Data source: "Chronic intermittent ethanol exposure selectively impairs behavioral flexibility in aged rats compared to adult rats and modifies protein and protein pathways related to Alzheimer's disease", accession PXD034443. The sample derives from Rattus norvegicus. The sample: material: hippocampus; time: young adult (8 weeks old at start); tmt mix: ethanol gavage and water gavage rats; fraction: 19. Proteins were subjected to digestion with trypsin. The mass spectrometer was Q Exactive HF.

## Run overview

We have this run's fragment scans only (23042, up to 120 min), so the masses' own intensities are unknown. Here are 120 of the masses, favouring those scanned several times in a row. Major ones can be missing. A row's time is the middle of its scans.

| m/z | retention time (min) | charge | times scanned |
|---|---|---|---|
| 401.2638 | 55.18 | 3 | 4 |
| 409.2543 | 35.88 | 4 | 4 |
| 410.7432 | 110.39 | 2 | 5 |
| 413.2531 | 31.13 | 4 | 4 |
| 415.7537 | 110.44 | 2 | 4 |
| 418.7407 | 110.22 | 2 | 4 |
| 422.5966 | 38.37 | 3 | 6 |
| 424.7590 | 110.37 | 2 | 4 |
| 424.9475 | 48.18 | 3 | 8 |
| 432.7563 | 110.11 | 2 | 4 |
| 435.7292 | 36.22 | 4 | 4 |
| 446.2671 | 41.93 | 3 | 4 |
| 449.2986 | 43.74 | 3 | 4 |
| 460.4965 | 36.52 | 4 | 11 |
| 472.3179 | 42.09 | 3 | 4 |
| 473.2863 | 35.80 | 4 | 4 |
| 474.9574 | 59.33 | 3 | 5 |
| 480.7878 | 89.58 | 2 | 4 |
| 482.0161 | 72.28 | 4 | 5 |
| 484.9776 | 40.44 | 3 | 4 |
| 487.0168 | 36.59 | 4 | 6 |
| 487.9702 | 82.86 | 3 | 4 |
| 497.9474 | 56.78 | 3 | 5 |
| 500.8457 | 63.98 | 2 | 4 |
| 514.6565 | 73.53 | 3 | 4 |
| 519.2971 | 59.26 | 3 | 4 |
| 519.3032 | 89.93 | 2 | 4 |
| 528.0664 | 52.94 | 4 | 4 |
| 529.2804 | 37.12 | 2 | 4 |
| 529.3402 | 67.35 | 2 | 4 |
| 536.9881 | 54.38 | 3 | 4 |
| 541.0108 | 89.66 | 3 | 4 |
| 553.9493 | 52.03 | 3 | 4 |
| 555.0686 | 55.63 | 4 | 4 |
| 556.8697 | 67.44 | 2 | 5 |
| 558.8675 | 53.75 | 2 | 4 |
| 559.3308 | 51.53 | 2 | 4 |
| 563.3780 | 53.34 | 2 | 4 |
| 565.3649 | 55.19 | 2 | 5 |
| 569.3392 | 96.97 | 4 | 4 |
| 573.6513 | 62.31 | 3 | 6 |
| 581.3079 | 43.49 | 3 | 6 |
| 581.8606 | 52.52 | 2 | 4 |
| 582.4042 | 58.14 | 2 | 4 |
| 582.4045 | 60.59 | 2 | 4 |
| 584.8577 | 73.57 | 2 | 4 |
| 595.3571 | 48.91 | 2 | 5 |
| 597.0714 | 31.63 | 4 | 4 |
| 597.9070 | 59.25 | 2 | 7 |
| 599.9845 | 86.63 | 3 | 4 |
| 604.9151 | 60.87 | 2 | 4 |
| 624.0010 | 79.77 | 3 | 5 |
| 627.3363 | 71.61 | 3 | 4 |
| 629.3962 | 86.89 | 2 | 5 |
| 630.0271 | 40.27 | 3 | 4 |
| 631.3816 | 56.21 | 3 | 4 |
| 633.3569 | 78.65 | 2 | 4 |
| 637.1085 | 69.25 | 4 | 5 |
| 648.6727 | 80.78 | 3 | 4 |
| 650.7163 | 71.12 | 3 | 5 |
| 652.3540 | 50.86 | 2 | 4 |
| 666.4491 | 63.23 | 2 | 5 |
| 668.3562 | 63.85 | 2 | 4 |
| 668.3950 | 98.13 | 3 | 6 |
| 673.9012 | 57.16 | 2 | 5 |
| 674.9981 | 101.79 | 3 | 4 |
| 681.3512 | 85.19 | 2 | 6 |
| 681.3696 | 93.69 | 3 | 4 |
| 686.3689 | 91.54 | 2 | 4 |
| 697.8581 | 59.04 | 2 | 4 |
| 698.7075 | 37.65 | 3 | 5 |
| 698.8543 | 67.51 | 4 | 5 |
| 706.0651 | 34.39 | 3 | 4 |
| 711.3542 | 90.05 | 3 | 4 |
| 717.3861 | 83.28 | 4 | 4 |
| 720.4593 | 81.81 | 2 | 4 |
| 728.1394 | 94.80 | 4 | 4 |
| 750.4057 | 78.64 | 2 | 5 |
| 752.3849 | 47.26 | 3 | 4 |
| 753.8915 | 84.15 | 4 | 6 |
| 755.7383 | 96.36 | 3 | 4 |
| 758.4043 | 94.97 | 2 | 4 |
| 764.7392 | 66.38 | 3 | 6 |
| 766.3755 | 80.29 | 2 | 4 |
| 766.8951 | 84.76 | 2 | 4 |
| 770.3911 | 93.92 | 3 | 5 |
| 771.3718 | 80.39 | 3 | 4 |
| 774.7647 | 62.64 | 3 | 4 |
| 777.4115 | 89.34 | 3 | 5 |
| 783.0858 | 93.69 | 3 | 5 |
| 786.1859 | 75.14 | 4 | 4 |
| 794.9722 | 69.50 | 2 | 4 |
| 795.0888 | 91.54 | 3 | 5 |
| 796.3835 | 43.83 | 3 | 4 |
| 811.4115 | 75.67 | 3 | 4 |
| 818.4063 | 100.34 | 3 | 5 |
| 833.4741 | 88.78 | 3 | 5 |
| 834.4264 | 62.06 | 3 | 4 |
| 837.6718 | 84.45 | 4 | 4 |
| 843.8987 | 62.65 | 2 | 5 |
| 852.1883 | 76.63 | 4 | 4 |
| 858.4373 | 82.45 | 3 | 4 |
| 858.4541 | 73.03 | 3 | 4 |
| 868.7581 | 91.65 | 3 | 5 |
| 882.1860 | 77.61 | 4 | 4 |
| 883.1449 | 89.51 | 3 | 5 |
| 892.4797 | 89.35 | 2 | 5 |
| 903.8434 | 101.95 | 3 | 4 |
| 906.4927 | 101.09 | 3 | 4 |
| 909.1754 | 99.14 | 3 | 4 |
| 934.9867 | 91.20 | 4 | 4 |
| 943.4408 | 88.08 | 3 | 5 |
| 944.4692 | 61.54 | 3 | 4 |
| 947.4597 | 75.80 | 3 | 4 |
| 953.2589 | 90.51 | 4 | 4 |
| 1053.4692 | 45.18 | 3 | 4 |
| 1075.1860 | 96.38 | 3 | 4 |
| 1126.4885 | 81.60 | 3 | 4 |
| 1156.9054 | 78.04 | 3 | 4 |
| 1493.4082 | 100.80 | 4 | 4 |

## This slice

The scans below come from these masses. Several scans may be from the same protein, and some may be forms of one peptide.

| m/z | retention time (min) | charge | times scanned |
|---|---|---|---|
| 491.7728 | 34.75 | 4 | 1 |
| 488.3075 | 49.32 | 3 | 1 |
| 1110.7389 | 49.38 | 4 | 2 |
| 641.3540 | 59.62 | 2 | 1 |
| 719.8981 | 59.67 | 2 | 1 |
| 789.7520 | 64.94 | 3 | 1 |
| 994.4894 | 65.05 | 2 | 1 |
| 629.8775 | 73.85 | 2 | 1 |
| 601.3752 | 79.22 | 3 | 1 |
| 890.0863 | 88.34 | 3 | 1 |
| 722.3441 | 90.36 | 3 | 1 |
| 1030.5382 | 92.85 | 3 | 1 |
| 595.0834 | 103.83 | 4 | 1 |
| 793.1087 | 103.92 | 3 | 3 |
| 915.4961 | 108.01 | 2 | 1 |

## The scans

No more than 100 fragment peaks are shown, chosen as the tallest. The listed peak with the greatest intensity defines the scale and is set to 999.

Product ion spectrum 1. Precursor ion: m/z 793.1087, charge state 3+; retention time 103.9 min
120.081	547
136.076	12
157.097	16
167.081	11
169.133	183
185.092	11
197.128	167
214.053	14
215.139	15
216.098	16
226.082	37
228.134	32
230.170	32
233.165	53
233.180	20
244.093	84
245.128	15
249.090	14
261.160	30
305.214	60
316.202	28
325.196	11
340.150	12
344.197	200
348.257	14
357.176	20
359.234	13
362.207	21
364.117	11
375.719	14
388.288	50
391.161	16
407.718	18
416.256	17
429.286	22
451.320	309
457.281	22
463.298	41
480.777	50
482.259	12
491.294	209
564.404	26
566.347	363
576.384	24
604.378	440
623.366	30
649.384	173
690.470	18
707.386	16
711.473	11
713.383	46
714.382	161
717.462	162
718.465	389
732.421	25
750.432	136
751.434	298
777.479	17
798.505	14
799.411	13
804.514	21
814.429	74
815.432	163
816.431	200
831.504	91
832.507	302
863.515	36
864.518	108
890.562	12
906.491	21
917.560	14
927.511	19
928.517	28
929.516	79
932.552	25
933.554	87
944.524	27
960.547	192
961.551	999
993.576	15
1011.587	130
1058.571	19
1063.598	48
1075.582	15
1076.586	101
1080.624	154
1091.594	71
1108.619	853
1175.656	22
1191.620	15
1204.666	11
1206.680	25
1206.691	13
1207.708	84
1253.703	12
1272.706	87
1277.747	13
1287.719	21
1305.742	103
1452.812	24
Possible sequences:
1. [TMTpro]-WLLNEFPVFITM[Oxidation]DK[TMTpro] [99%]
From: Contactin-1 (Cntn1, Q63198)
Interpreted peaks:
120.081  imm(F)
305.214  intact tag
344.197  int FPV
357.176  int LNE
362.207  int FIT
364.117  int TM[Oxidation]D
375.719  y4-CH4SO^2
391.161  int NEF
407.718  y4^2
451.320  y1
457.281  int PVFI
463.298  a1
491.294  b1
566.347  y2
576.384  a2
604.378  b2
649.384  y3-CH4SO
713.383  y3
717.462  b3
750.432  y4-CH4SO
814.429  y4
831.504  b4
863.515  y5-CH4SO
927.511  y5
932.552  a5
960.547  b5
1204.666  b7

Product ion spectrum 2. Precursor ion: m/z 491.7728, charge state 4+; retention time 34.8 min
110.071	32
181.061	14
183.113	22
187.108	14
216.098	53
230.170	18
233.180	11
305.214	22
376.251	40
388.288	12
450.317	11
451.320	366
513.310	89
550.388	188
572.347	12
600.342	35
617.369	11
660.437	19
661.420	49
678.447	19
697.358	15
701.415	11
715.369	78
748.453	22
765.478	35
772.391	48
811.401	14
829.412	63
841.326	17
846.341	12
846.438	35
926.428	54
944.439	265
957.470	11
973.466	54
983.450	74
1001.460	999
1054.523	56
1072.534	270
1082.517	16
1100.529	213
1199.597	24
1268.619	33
Possible sequences:
1. [TMTpro]-AHSDGGDGVVSQVK[TMTpro] [99%]
From: Contactin-1 (Cntn1, Q63198)
Interpreted peaks:
110.071  imm(H)
187.108  int VS
216.098  int SQ
305.214  intact tag
376.251  b1
451.320  y1
513.310  b2
550.388  y2
572.347  a3
600.342  b3
660.437  y3-H2O
661.420  y3-NH3
678.447  y3
697.358  b4-H2O
715.369  b4
748.453  y4-NH3
765.478  y4
772.391  b5
811.401  b6-H2O
829.412  b6
926.428  b7-H2O
944.439  b7
973.466  a8
983.450  b8-H2O
1001.460  b8
1072.534  a9
1082.517  b9-H2O
1100.529  b9
1199.597  b10
1268.619  b11-H2O

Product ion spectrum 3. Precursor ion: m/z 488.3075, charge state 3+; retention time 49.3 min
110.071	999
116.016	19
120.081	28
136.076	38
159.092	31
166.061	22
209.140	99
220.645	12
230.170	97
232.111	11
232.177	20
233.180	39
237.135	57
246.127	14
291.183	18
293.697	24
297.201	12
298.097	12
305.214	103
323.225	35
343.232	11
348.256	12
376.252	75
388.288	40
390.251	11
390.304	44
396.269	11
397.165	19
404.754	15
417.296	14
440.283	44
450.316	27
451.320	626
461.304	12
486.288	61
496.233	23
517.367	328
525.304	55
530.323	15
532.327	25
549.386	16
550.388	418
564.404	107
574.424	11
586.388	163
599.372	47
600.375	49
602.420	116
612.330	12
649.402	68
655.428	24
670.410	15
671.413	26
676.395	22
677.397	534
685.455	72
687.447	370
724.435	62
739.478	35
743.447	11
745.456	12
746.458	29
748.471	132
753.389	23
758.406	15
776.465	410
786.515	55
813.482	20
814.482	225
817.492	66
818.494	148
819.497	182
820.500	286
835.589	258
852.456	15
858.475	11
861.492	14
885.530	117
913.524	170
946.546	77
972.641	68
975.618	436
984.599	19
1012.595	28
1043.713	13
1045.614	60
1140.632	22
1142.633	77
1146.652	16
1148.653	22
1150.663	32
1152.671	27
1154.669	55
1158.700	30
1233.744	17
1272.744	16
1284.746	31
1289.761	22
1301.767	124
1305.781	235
Possible sequences:
1. [TMTpro]-LVC[Carbamidomethyl]VHVK[TMTpro] [99%]
From: Integrin alpha-7 (Itga7, Q63258)
Interpreted peaks:
110.071  imm(H)
209.140  int VH-CO
237.135  int VH
305.214  intact tag
390.304  a1
397.165  int C[Carbamidomethyl]VH
451.320  y1
496.233  int VC[Carbamidomethyl]VH
517.367  b2
550.388  y2
649.402  a3
677.397  b3
687.447  y3
748.471  a4
776.465  b4
786.515  y4
885.530  a5
913.524  b5
946.546  y5
984.599  a6
1012.595  b6
1045.614  y6

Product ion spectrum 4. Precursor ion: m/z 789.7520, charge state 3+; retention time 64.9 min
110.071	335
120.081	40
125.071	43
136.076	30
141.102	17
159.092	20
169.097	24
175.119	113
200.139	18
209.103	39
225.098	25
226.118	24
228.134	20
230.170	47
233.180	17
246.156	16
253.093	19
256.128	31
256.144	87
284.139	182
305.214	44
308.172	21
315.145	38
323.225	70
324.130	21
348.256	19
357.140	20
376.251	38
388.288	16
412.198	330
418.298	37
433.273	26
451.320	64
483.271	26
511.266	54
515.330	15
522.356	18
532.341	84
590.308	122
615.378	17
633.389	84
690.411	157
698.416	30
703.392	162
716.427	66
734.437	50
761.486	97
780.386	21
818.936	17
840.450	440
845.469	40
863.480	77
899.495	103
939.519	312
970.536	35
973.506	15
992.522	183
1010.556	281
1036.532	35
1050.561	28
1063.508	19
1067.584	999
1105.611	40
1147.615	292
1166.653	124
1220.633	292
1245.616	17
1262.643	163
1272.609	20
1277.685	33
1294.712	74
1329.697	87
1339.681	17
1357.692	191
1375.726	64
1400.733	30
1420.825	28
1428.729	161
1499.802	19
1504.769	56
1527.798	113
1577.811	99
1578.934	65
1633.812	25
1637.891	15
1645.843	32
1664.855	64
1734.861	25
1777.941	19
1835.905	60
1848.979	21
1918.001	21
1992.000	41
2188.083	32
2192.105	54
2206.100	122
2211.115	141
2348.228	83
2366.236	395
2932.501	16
Possible sequences:
1. [TMTpro]-AGVTTEEIDHAVHLAC[Carbamidomethyl]IAR [99%]
From: Methionine aminopeptidase (Metap1, D3ZE72)
Interpreted peaks:
110.071  imm(H)
175.119  y1
209.103  int HA
225.098  int DH-CO
246.156  y2
253.093  int DH
305.214  intact tag
308.172  int HAV
324.130  int DHA
348.256  a1
376.251  b1
433.273  b2
532.341  b3
590.308  y5
615.378  b4-H2O
633.389  b4
703.392  y6
716.427  b5-H2O
734.437  b5
840.450  y7
845.469  b6-H2O
863.480  b6
939.519  y8
992.522  b7
1010.556  y9
1105.611  b8
1147.615  y10
1220.633  b9
1245.616  y11-NH3
1262.643  y11
1329.697  a10
1339.681  b10-H2O
1357.692  b10
1375.726  y12
1400.733  a11
1428.729  b11
1499.802  a12
1504.769  y13
1527.798  b12
1633.812  y14
1664.855  b13
1734.861  y15
1777.941  b14
1835.905  y16
1848.979  b15
1992.000  y18

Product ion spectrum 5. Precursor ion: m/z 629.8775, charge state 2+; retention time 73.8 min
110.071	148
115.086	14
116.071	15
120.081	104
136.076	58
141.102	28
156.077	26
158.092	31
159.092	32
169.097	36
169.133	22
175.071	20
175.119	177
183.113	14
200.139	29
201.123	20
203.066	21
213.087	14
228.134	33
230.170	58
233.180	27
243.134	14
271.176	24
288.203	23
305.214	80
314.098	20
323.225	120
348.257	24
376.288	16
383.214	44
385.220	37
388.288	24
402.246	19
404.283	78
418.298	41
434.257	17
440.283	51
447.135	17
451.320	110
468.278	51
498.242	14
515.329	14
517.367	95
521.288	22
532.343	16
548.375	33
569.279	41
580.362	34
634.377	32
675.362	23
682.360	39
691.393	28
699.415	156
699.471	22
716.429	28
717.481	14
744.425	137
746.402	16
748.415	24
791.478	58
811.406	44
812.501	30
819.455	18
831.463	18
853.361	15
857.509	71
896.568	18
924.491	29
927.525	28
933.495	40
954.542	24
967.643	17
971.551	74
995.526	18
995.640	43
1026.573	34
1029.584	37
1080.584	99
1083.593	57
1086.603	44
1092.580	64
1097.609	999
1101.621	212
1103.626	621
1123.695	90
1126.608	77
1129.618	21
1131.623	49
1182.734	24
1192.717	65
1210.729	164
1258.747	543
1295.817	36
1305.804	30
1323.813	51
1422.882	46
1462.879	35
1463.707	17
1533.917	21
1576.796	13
Possible sequences:
1. [TMTpro]-YYLLNIR [90%]
From: Protein wntless homolog (Wls, Q6P689)
Interpreted peaks:
136.076  imm(Y)
158.092  y1-NH3
175.119  y1
271.176  y2-NH3
288.203  y2
305.214  intact tag
385.220  y3-NH3
402.246  y3
440.283  a1
468.278  b1
515.329  y4
716.429  a3
744.425  b3
791.478  y6
857.509  b4
971.551  b5
1258.747  parent

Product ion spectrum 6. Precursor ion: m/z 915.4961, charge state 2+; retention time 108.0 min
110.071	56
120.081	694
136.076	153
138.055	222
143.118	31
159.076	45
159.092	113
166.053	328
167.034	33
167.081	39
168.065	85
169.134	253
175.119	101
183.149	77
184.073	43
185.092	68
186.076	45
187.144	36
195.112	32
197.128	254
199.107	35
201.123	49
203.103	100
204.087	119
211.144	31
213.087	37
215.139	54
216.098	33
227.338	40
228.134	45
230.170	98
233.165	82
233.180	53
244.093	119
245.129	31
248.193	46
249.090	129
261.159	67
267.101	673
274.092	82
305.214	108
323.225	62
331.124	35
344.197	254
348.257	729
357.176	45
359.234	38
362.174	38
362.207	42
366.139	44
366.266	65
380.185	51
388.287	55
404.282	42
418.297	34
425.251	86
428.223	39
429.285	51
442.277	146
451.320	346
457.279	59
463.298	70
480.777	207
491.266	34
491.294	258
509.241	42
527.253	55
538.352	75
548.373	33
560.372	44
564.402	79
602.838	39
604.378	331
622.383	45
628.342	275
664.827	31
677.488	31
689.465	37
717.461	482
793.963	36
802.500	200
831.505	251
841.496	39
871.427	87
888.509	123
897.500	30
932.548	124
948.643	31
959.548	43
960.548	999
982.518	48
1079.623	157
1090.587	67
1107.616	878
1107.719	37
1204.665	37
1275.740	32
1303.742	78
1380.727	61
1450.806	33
Relative to scan 1, this peptide measures about 547.33 Da lighter. Recurring here: that scan's b1, b2, b3, b4, b5 and b7. Moved by the same mass: that scan's y3 to 166.053 (y1 here), y4 to 267.101 (y2 here), y5 to 380.185 (y3 here).
Possible sequences:
1. [TMTpro]-WLLNEFPVFITM[Oxidation] [99%]
From: Contactin-1 (Cntn1, Q63198)
Interpreted peaks:
120.081  imm(F)
159.092  imm(W)
166.053  y1
169.134  int PV-CO
187.144  int IT-CO
197.128  int PV
203.103  y2-CH4SO
215.139  int IT
216.098  int NE-CO
228.134  int LN
233.165  int FI-CO
244.093  int NE
245.129  int FP
249.090  y2-H2O
261.159  int FI
267.101  y2
305.214  intact tag
344.197  int FPV
357.176  int LNE
362.174  y3-H2O
362.207  int FIT
380.185  y3
457.279  int PVFI
463.298  a1
491.266  int FPVF
491.294  b1
509.241  y4-H2O
527.253  y4
604.378  b2
689.465  a3
717.461  b3
831.505  b4
932.548  a5
960.548  b5
1079.623  a6
1090.587  b6-NH3
1107.616  b6
1204.665  b7
1275.740  a8
1303.742  b8
1450.806  b9

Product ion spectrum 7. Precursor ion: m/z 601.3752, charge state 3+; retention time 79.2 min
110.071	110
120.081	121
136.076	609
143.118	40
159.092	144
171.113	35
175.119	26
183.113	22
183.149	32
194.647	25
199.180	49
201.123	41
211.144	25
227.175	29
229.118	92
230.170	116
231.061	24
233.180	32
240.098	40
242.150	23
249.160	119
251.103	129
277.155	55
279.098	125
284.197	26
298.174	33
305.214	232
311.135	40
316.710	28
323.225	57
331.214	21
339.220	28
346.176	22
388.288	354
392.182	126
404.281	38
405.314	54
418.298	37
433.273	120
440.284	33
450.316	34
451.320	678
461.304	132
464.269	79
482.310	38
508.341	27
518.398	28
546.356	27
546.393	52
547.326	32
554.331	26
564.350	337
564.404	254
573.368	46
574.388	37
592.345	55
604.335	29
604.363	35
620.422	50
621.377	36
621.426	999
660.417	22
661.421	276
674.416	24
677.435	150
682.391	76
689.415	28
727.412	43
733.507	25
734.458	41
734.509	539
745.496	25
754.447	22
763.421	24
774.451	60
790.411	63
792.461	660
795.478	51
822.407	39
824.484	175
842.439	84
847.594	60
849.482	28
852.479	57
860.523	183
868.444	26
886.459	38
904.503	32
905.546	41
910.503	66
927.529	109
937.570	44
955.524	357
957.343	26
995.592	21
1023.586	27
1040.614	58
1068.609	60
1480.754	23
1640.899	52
Possible sequences:
1. MK[TMTpro]LDYILGLK[TMTpro] [99%]
From: Small ribosomal subunit protein uS4 (Rps9, P29314)
Interpreted peaks:
136.076  imm(Y)
143.118  int LG-CO
171.113  int LG
199.180  int IL-CO
201.123  int LD-CO
227.175  int IL
229.118  int LD
249.160  int YI-CO
251.103  int DY-CO
277.155  int YI
279.098  int DY
284.197  int ILG
305.214  intact tag
339.220  b3^2
392.182  int LDY
451.320  y1
546.393  y2-H2O
547.326  b2-NH3
564.350  b2
564.404  y2
621.426  y3
661.421  int K[TMTpro]LD
677.435  b3
734.509  y4
774.451  b4-H2O
792.461  b4
824.484  int K[TMTpro]LDY
847.594  y5
927.529  a5
955.524  b5
1040.614  a6
1068.609  b6

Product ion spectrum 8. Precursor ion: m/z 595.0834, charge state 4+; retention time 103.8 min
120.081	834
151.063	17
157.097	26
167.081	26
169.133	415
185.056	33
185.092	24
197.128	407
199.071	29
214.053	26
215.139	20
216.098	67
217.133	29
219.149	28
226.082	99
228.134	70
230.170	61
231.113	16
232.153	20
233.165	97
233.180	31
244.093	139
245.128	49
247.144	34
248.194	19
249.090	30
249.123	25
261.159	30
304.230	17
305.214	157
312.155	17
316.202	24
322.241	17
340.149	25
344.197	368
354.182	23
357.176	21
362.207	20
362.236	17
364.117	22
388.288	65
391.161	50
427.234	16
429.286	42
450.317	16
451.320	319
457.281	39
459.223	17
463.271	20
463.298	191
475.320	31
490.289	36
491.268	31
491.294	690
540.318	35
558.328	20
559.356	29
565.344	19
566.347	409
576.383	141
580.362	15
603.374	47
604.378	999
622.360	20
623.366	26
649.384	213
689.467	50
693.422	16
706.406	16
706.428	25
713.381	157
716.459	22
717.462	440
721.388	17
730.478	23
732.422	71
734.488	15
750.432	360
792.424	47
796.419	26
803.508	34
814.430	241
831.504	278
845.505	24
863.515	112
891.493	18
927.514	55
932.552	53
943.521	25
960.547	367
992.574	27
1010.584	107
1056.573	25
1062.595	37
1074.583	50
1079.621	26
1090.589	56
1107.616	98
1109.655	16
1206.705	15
The same neutral mass as scan 1, in a different charge state and at about the same time. The peaks in common include that scan's b3, b4, b5, y1, y2, y3, y4 and y5.
Possible sequences:
1. [TMTpro]-WLLNEFPVFITM[Oxidation]DK[TMTpro] [99%]
From: Contactin-1 (Cntn1, Q63198)
Interpreted peaks:
120.081  imm(F)
169.133  int PV-CO
197.128  int PV
215.139  int IT
216.098  int NE-CO
217.133  int FP-CO
219.149  int VF-CO
226.082  int NE-H2O
228.134  int LN
233.165  int FI-CO
244.093  int NE
245.128  int FP
247.144  int VF
249.090  int TM[Oxidation]
261.159  int FI
305.214  intact tag
344.197  int FPV
357.176  int LNE
362.207  int FIT
364.117  int TM[Oxidation]D
391.161  int NEF
451.320  y1
457.281  int PVFI
463.298  a1
491.268  int FPVF
491.294  b1
558.328  int PVFIT
566.347  y2
576.383  a2
604.378  b2
649.384  y3-CH4SO
689.467  a3
713.381  y3
717.462  b3
750.432  y4-CH4SO
796.419  y4-H2O
803.508  a4
814.430  y4
831.504  b4
863.515  y5-CH4SO
927.514  y5
932.552  a5
943.521  b5-NH3
960.547  b5
1010.584  y6-CH4SO
1056.573  y6-H2O
1074.583  y6
1079.621  a6
1090.589  b6-NH3
1107.616  b6
1109.655  y7-CH4SO
1206.705  y8-CH4SO

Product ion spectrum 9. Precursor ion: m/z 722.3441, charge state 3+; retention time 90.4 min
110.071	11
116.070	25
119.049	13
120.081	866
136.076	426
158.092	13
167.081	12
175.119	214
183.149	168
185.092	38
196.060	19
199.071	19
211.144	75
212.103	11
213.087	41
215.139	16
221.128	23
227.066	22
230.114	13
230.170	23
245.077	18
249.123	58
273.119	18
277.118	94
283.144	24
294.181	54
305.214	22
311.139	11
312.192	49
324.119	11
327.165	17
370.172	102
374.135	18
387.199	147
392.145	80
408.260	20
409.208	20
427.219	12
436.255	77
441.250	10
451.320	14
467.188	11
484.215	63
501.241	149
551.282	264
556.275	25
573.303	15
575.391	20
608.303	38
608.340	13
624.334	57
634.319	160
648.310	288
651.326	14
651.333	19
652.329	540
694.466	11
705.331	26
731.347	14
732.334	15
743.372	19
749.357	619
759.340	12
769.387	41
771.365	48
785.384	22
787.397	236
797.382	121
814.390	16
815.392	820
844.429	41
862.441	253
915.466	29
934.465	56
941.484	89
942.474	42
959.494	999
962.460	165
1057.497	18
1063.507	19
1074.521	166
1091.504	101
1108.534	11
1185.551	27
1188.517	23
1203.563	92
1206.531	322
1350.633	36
Possible sequences:
1. [TMTpro]-MDTYFEDPLTFNPDR [99%]
From: Cytochrome P450, family 46, subfamily a, polypeptide 1 (Cyp46a1, A0ABK0LFA2)
Interpreted peaks:
120.081  imm(F)
136.076  imm(Y)
158.092  y1-NH3
175.119  y1
183.149  int PL-CO
185.092  int DP-CO
211.144  int PL
212.103  int NP
213.087  int DP
215.139  int LT
221.128  int TF-CO
227.066  int ED-H2O
245.077  int ED
249.123  int TF
273.119  y2-NH3
277.118  int FE
283.144  int YF-CO
294.181  int PLT-H2O
305.214  intact tag
311.139  int YF
312.192  int PLT
370.172  y3-NH3
374.135  int FED-H2O
387.199  y3
392.145  int FED
408.260  a1
427.219  int DPLT
436.255  b1
484.215  y4-NH3
501.241  y4
551.282  b2
573.303  int PLTFN
624.334  a3
634.319  b3-H2O
648.310  y5
652.329  b3
731.347  y6-H2O
732.334  y6-NH3
749.357  y6
787.397  a4
797.382  b4-H2O
815.392  b4
844.429  y7-H2O
862.441  y7
934.465  a5
941.484  y8-H2O
942.474  y8-NH3
959.494  y8
962.460  b5
1057.497  y9-NH3
1063.507  a6
1074.521  y9
1091.504  b6
1185.551  y10-H2O
1188.517  b7-H2O
1203.563  y10
1206.531  b7
1350.633  y11

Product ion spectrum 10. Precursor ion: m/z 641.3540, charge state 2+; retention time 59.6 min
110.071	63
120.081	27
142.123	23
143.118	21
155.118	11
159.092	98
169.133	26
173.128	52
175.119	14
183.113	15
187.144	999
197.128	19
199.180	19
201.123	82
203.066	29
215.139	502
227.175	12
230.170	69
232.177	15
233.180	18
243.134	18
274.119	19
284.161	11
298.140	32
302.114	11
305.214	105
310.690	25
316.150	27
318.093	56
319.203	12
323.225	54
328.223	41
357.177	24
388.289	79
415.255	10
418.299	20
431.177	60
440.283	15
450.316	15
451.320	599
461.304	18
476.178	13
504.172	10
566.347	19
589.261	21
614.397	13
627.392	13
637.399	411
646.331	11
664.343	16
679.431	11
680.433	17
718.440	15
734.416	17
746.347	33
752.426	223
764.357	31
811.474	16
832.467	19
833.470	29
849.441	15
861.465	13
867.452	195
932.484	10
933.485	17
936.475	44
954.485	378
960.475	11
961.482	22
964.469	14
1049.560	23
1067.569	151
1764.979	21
Possible sequences:
1. TILSDDWK[TMTpro] [99%]
From: Contactin-1 (Cntn1, Q63198)
Interpreted peaks:
159.092  imm(W)
173.128  int LS-CO
183.113  int LS-H2O
187.144  a2
197.128  b2-H2O
199.180  int IL-CO
201.123  int LS
203.066  int SD
215.139  b2
227.175  int IL
274.119  int DW-CO
298.140  int LSD-H2O
302.114  int DW
305.214  intact tag
316.150  int LSD
318.093  int SDD
328.223  b3
415.255  b4
431.177  int LSDD
451.320  y1
504.172  int SDDW
637.399  y2
734.416  y3-H2O
752.426  y3
849.441  y4-H2O
867.452  y4
936.475  y5-H2O
954.485  y5
1049.560  y6-H2O
1067.569  y6

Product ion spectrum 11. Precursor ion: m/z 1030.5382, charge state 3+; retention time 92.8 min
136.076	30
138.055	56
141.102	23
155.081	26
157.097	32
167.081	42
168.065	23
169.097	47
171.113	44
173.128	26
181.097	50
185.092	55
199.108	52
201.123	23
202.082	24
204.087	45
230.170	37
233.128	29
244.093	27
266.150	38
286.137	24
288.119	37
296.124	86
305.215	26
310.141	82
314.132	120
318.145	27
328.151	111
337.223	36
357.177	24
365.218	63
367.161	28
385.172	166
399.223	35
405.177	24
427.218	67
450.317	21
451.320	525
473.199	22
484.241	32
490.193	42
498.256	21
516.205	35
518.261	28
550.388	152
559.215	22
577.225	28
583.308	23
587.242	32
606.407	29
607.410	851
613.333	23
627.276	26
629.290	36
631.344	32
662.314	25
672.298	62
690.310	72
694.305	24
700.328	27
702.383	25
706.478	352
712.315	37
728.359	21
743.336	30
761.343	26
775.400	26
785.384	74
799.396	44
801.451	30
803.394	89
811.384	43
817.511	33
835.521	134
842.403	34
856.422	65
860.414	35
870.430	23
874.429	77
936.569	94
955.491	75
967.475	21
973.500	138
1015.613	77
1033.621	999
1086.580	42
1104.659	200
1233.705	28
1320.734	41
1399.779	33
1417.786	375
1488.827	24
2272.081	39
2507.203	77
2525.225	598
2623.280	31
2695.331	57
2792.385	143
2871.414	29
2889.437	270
Possible sequences:
1. GDGPYSLIAVINSAQDAPSEAPTEVGVK[TMTpro] [99%]
From: Contactin-1 (Cntn1, Q63198)
Interpreted peaks:
136.076  imm(Y)
141.102  int AP-CO
155.081  int GP
157.097  int VG
167.081  int PS-H2O
169.097  int AP
171.113  int AV
173.128  int SL-CO
181.097  int PT-H2O
185.092  int PS
199.108  int PT
201.123  int SL
202.082  a3
244.093  int QD
288.119  int SEA
296.124  int PSE-H2O
305.215  intact tag
310.141  int PTE-H2O
314.132  int PSE
318.145  int GPY
328.151  int PTE
385.172  int APSE
405.177  int GPYS
427.218  int PTEV
451.320  y1
484.241  int PTEVG
490.193  b5
550.388  y2
559.215  b6-H2O
577.225  b6
583.308  int PTEVGV
607.410  y3
662.314  a7
672.298  b7-H2O
690.310  b7
706.478  y4
775.400  a8
785.384  b8-H2O
803.394  b8
817.511  y5-H2O
835.521  y5
856.422  b9-H2O
874.429  b9
936.569  y6
955.491  b10-H2O
973.500  b10
1015.613  y7-H2O
1033.621  y7
1086.580  b11
1104.659  y8
1233.705  y9
1320.734  y10
1399.779  y11-H2O
1417.786  y11
1488.827  y12

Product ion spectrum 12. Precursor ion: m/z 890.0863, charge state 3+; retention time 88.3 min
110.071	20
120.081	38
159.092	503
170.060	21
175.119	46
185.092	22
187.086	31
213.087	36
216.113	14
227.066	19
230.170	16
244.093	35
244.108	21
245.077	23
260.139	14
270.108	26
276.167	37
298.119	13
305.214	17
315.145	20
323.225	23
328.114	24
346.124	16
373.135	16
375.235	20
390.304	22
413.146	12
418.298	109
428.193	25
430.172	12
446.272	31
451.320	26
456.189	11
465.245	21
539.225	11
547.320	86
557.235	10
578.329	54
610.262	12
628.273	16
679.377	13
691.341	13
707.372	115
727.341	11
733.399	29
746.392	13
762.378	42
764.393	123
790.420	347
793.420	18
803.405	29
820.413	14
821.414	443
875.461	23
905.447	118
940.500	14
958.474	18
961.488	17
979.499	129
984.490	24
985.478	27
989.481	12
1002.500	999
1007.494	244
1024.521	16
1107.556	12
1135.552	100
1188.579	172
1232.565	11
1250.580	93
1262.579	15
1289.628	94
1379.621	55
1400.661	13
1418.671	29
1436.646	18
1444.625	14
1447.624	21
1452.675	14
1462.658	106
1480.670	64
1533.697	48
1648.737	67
Possible sequences:
1. [TMTpro]-IC[Carbamidomethyl]EGGWQDETWPDGWTAVTR [99%]
From: Methionine aminopeptidase (Metap1, D3ZE72)
Interpreted peaks:
159.092  imm(W)
175.119  y1
185.092  int PD-CO
213.087  int PD
216.113  int GW-CO
227.066  int DE-H2O
244.093  int QD
244.108  int GW
245.077  int DE
270.108  int PDG
276.167  y2
305.214  intact tag
315.145  int WQ
328.114  int DET-H2O
346.124  int DET
373.135  int QDE
375.235  y3
390.304  a1
418.298  b1
430.172  int WQD
446.272  y4
456.189  int WPDG
547.320  y5
557.235  int PDGWT
578.329  b2
628.273  int PDGWTA
679.377  a3
707.372  b3
733.399  y6
764.393  b4
790.420  y7
793.420  a5
803.405  b5-H2O
821.414  b5
905.447  y8
979.499  a6
984.490  y9-H2O
985.478  y9-NH3
989.481  b6-H2O
1002.500  y9
1007.494  b6
1107.556  a7
1135.552  b7
1188.579  y10
1232.565  b8-H2O
1250.580  b8
1289.628  y11
1379.621  b9
1400.661  y12-H2O
1418.671  y12
1452.675  a10
1462.658  b10-H2O
1480.670  b10
1533.697  y13
1648.737  b11-H2O

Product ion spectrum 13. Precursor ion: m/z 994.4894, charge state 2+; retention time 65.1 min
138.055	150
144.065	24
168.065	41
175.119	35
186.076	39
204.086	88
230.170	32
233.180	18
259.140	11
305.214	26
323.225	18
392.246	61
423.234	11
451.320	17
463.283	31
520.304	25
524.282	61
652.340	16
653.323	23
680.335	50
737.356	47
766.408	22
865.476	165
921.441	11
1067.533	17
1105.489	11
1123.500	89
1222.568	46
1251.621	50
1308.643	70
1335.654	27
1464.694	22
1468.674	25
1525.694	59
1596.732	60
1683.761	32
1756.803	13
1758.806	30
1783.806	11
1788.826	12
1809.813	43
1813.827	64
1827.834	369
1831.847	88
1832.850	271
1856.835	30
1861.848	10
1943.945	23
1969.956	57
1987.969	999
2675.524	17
Possible sequences:
1. [TMTpro]-SAGC[Carbamidomethyl]GPSSDVIETFTR [99%]
From: Contactin-1 (Cntn1, Q63198)
Interpreted peaks:
175.119  y1
259.140  y2-NH3
305.214  intact tag
392.246  b1
423.234  y3
463.283  b2
520.304  b3
524.282  y4
652.340  a4
653.323  y5
680.335  b4
737.356  b5
766.408  y6
865.476  y7
921.441  b7
1067.533  y9
1105.489  b9-H2O
1123.500  b9
1222.568  b10
1251.621  y11
1308.643  y12
1335.654  b11
1464.694  b12
1468.674  y13
1525.694  y14
1596.732  y15
1987.969  parent

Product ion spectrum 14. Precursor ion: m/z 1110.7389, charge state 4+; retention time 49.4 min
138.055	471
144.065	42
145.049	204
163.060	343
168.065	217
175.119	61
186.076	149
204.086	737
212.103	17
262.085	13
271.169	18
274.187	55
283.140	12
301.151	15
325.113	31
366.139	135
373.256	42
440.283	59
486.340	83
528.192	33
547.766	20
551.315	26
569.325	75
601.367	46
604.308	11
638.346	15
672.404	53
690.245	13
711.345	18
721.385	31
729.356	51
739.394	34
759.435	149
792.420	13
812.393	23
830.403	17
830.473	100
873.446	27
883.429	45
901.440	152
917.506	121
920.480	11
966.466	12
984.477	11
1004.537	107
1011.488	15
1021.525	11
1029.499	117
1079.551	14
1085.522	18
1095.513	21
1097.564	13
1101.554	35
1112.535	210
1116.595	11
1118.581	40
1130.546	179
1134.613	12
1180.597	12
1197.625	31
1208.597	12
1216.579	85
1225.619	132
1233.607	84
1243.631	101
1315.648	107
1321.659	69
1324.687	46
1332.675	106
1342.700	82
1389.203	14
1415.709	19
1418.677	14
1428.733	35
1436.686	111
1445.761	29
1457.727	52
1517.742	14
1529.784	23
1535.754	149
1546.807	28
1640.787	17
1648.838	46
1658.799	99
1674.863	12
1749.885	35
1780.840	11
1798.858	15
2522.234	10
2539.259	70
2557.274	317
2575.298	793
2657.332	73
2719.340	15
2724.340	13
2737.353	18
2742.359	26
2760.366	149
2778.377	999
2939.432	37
Possible sequences:
1. [TMTpro]-YTC[Carbamidomethyl]TAQTIVDN[Glycan:HexNAc2Hex9]SSASADLVVR [90%]
From: Contactin-1 (Cntn1, Q63198)
Interpreted peaks:
138.055  oxonium HexNAc fragment
144.065  oxonium HexNAc fragment
168.065  oxonium HexNAc-2H2O
175.119  y1
186.076  oxonium HexNAc-H2O
204.086  oxonium HexNAc
262.085  int TC[Carbamidomethyl]
274.187  y2
283.140  int TAQ-H2O
301.151  int TAQ
366.139  oxonium HexHexNAc
373.256  y3
440.283  a1
486.340  y4
528.192  oxonium Hex2HexNAc
551.315  b2-H2O
569.325  b2
601.367  y5
672.404  y6
711.345  b3-H2O
729.356  b3
759.435  y7
812.393  b4-H2O
830.403  b4
830.473  y8
873.446  a5
883.429  b5-H2O
901.440  b5
917.506  y9
1004.537  y10
1011.488  b6-H2O
1029.499  b6
1101.554  y11-NH3
1112.535  b7-H2O
1118.581  y11
1130.546  b7
1216.579  y12-NH3
1225.619  b8-H2O
1233.607  y12
1243.631  b8
1315.648  y13-NH3
1324.687  b9-H2O
1332.675  y13
1342.700  b9
1428.733  y14-NH3
1445.761  y14
1457.727  b10
1529.784  y15-NH3
1546.807  y15
1640.787  b12-H2O
1658.799  b12
1674.863  y16
1798.858  b14-H2O
2575.298  Y0
2778.377  Y1

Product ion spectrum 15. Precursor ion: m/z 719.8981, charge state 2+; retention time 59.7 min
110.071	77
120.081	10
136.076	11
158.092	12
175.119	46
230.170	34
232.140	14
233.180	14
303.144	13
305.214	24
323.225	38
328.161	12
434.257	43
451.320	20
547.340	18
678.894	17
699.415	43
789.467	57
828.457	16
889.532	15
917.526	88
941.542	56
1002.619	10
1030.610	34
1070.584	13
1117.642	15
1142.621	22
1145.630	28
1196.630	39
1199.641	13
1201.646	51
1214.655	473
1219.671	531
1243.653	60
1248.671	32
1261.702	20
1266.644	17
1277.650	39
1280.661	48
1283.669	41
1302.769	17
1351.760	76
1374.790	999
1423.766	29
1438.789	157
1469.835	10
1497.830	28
Possible sequences:
1. [TMTpro]-ELELQISM[Oxidation]R [90%]
From: Protein RUFY3 (Rufy3, Q5FVJ0)
Interpreted peaks:
158.092  y1-NH3
175.119  y1
305.214  intact tag
434.257  b1
547.340  b2
699.415  y6-CH4SO
789.467  b4
828.457  y7-CH4SO
889.532  a5
917.526  b5
941.542  y8-CH4SO
1002.619  a6
1030.610  b6
1117.642  b7
1438.789  parent

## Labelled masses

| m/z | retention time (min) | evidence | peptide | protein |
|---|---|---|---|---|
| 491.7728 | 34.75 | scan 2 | [TMTpro]-AHSDGGDGVVSQVK[TMTpro] | Cntn1 |
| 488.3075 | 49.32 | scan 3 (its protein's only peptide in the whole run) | [TMTpro]-LVC[Carbamidomethyl]VHVK[TMTpro] | Itga7 (rests on one peptide) |
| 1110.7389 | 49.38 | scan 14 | [TMTpro]-YTC[Carbamidomethyl]TAQTIVDN[Glycan:HexNAc2Hex9]SSASADLVVR | Cntn1 |
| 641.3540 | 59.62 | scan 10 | TILSDDWK[TMTpro] | Cntn1 |
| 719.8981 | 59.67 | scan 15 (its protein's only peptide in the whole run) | [TMTpro]-ELELQISM[Oxidation]R | Rufy3 (rests on one peptide) |
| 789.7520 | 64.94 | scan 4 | [TMTpro]-AGVTTEEIDHAVHLAC[Carbamidomethyl]IAR | Metap1 |
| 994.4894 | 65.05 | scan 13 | [TMTpro]-SAGC[Carbamidomethyl]GPSSDVIETFTR | Cntn1 |
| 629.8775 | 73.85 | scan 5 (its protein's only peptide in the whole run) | [TMTpro]-YYLLNIR | Wls (rests on one peptide) |
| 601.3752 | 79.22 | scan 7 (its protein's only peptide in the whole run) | MK[TMTpro]LDYILGLK[TMTpro] | Rps9 (rests on one peptide) |
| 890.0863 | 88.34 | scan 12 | [TMTpro]-IC[Carbamidomethyl]EGGWQDETWPDGWTAVTR | Metap1 |
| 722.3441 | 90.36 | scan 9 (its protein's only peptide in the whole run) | [TMTpro]-MDTYFEDPLTFNPDR | Cyp46a1 (rests on one peptide) |
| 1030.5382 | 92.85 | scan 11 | GDGPYSLIAVINSAQDAPSEAPTEVGVK[TMTpro] | Cntn1 |
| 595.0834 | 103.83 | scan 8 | [TMTpro]-WLLNEFPVFITM[Oxidation]DK[TMTpro] | Cntn1 |
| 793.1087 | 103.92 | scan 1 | [TMTpro]-WLLNEFPVFITM[Oxidation]DK[TMTpro] | Cntn1 |
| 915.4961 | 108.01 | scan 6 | [TMTpro]-WLLNEFPVFITM[Oxidation] | Cntn1 |

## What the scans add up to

- Scans 1, 2, 6, 8, 10, 11, 13 and 14: 7 peptides of Contactin-1 (Cntn1, Q63198). These scans cover residues 172-185, 583-603, 645-652, 793-820, 888-903 and 980-993 of its 1021 residues.
- Scans 4 and 12: 2 peptides of Methionine aminopeptidase (Metap1, D3ZE72). These scans cover residues 191-209 and 362-381 of its 418 residues.